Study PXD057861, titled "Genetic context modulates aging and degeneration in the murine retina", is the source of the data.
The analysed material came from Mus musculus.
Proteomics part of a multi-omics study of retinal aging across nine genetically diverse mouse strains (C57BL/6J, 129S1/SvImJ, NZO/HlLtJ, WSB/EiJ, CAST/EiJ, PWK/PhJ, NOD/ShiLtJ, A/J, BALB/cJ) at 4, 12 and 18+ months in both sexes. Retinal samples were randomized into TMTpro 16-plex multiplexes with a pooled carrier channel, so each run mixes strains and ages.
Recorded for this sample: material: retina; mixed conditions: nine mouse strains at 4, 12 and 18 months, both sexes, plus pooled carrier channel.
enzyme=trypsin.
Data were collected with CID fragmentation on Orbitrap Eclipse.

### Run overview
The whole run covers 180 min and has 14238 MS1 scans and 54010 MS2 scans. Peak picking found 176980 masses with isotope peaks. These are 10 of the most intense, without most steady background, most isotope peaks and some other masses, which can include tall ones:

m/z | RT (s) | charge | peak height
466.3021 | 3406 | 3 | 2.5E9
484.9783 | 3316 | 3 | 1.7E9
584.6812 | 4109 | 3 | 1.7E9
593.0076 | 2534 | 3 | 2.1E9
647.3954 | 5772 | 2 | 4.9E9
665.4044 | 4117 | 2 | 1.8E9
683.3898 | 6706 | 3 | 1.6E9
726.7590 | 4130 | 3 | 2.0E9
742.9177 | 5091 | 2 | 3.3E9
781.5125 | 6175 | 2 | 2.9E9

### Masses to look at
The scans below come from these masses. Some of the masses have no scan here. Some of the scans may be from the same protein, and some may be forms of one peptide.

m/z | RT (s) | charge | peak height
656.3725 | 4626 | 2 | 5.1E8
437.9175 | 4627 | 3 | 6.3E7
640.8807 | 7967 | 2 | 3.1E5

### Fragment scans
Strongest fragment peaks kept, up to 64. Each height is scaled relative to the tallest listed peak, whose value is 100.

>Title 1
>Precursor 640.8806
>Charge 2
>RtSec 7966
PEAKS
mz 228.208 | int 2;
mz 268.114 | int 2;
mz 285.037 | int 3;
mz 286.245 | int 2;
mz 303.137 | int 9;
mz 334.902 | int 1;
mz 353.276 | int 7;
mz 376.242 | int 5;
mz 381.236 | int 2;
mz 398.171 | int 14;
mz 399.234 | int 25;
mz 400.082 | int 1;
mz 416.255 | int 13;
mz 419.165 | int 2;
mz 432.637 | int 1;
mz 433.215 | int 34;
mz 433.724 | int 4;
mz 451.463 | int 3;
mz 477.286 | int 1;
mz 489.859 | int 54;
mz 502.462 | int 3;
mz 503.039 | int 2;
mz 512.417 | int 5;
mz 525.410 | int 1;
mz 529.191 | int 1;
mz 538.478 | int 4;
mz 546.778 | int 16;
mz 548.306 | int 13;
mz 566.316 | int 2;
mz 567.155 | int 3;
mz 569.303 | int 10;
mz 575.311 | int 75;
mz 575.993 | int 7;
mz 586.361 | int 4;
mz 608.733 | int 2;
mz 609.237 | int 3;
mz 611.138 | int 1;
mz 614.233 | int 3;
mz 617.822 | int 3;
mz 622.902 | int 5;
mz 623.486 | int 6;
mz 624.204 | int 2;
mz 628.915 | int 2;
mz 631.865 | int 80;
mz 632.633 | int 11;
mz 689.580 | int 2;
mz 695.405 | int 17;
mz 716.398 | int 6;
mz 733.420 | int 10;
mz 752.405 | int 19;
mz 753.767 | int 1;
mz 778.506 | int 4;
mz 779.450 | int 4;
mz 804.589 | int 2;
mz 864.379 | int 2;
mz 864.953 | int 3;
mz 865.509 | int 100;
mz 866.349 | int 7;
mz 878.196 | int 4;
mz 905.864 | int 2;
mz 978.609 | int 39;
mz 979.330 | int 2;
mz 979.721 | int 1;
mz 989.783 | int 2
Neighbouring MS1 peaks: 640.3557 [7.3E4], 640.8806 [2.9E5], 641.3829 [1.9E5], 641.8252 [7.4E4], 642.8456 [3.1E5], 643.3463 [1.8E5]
Possible identities:
- [TMTpro]-ATAFGILNGL - very strong
From: Synaptic vesicle glycoprotein 2B (Sv2b, Q8BG39)
Fragment matches: 865.509 b6 | 631.865 prec-H2O++ | 978.609 b7 | 399.234 y4-NH3 | 752.405 b5 | 695.405 b4 | 416.255 y4 | 733.420 y7 | 716.398 y7-NH3 | 376.242 b1 | 586.361 y6 | 477.286 b2

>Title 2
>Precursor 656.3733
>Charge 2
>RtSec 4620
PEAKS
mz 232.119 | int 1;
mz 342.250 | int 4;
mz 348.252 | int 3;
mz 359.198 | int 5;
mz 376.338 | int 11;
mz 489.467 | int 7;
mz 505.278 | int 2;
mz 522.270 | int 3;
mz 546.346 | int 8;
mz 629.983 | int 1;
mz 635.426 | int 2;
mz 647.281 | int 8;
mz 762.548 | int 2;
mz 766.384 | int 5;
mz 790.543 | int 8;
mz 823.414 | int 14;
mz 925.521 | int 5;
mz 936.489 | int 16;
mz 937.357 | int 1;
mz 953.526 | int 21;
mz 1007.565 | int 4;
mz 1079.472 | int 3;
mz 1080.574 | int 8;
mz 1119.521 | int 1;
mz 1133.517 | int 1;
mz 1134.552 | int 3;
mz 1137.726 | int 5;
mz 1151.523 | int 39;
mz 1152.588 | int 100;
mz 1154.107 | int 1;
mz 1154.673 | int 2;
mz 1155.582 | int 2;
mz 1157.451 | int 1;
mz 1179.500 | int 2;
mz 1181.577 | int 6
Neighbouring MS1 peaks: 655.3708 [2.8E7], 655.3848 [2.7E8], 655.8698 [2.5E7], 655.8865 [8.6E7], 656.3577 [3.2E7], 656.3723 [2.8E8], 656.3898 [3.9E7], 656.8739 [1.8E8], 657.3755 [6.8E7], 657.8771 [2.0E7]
Possible identities:
- [TMTpro]-ALGPFYPSR - very strong
From: Alpha-crystallin A chain (Cryaa, P24622)
Fragment matches: 953.526 b6 | 936.489 y8 | 823.414 y7 | 546.346 b3 | 766.384 y6 | 359.198 y3 | 522.270 y4 | 348.252 a1

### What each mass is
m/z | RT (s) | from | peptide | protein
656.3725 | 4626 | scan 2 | [TMTpro]-ALGPFYPSR | Cryaa
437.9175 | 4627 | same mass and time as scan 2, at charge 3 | [TMTpro]-ALGPFYPSR | Cryaa
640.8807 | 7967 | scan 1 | [TMTpro]-ATAFGILNGL | Sv2b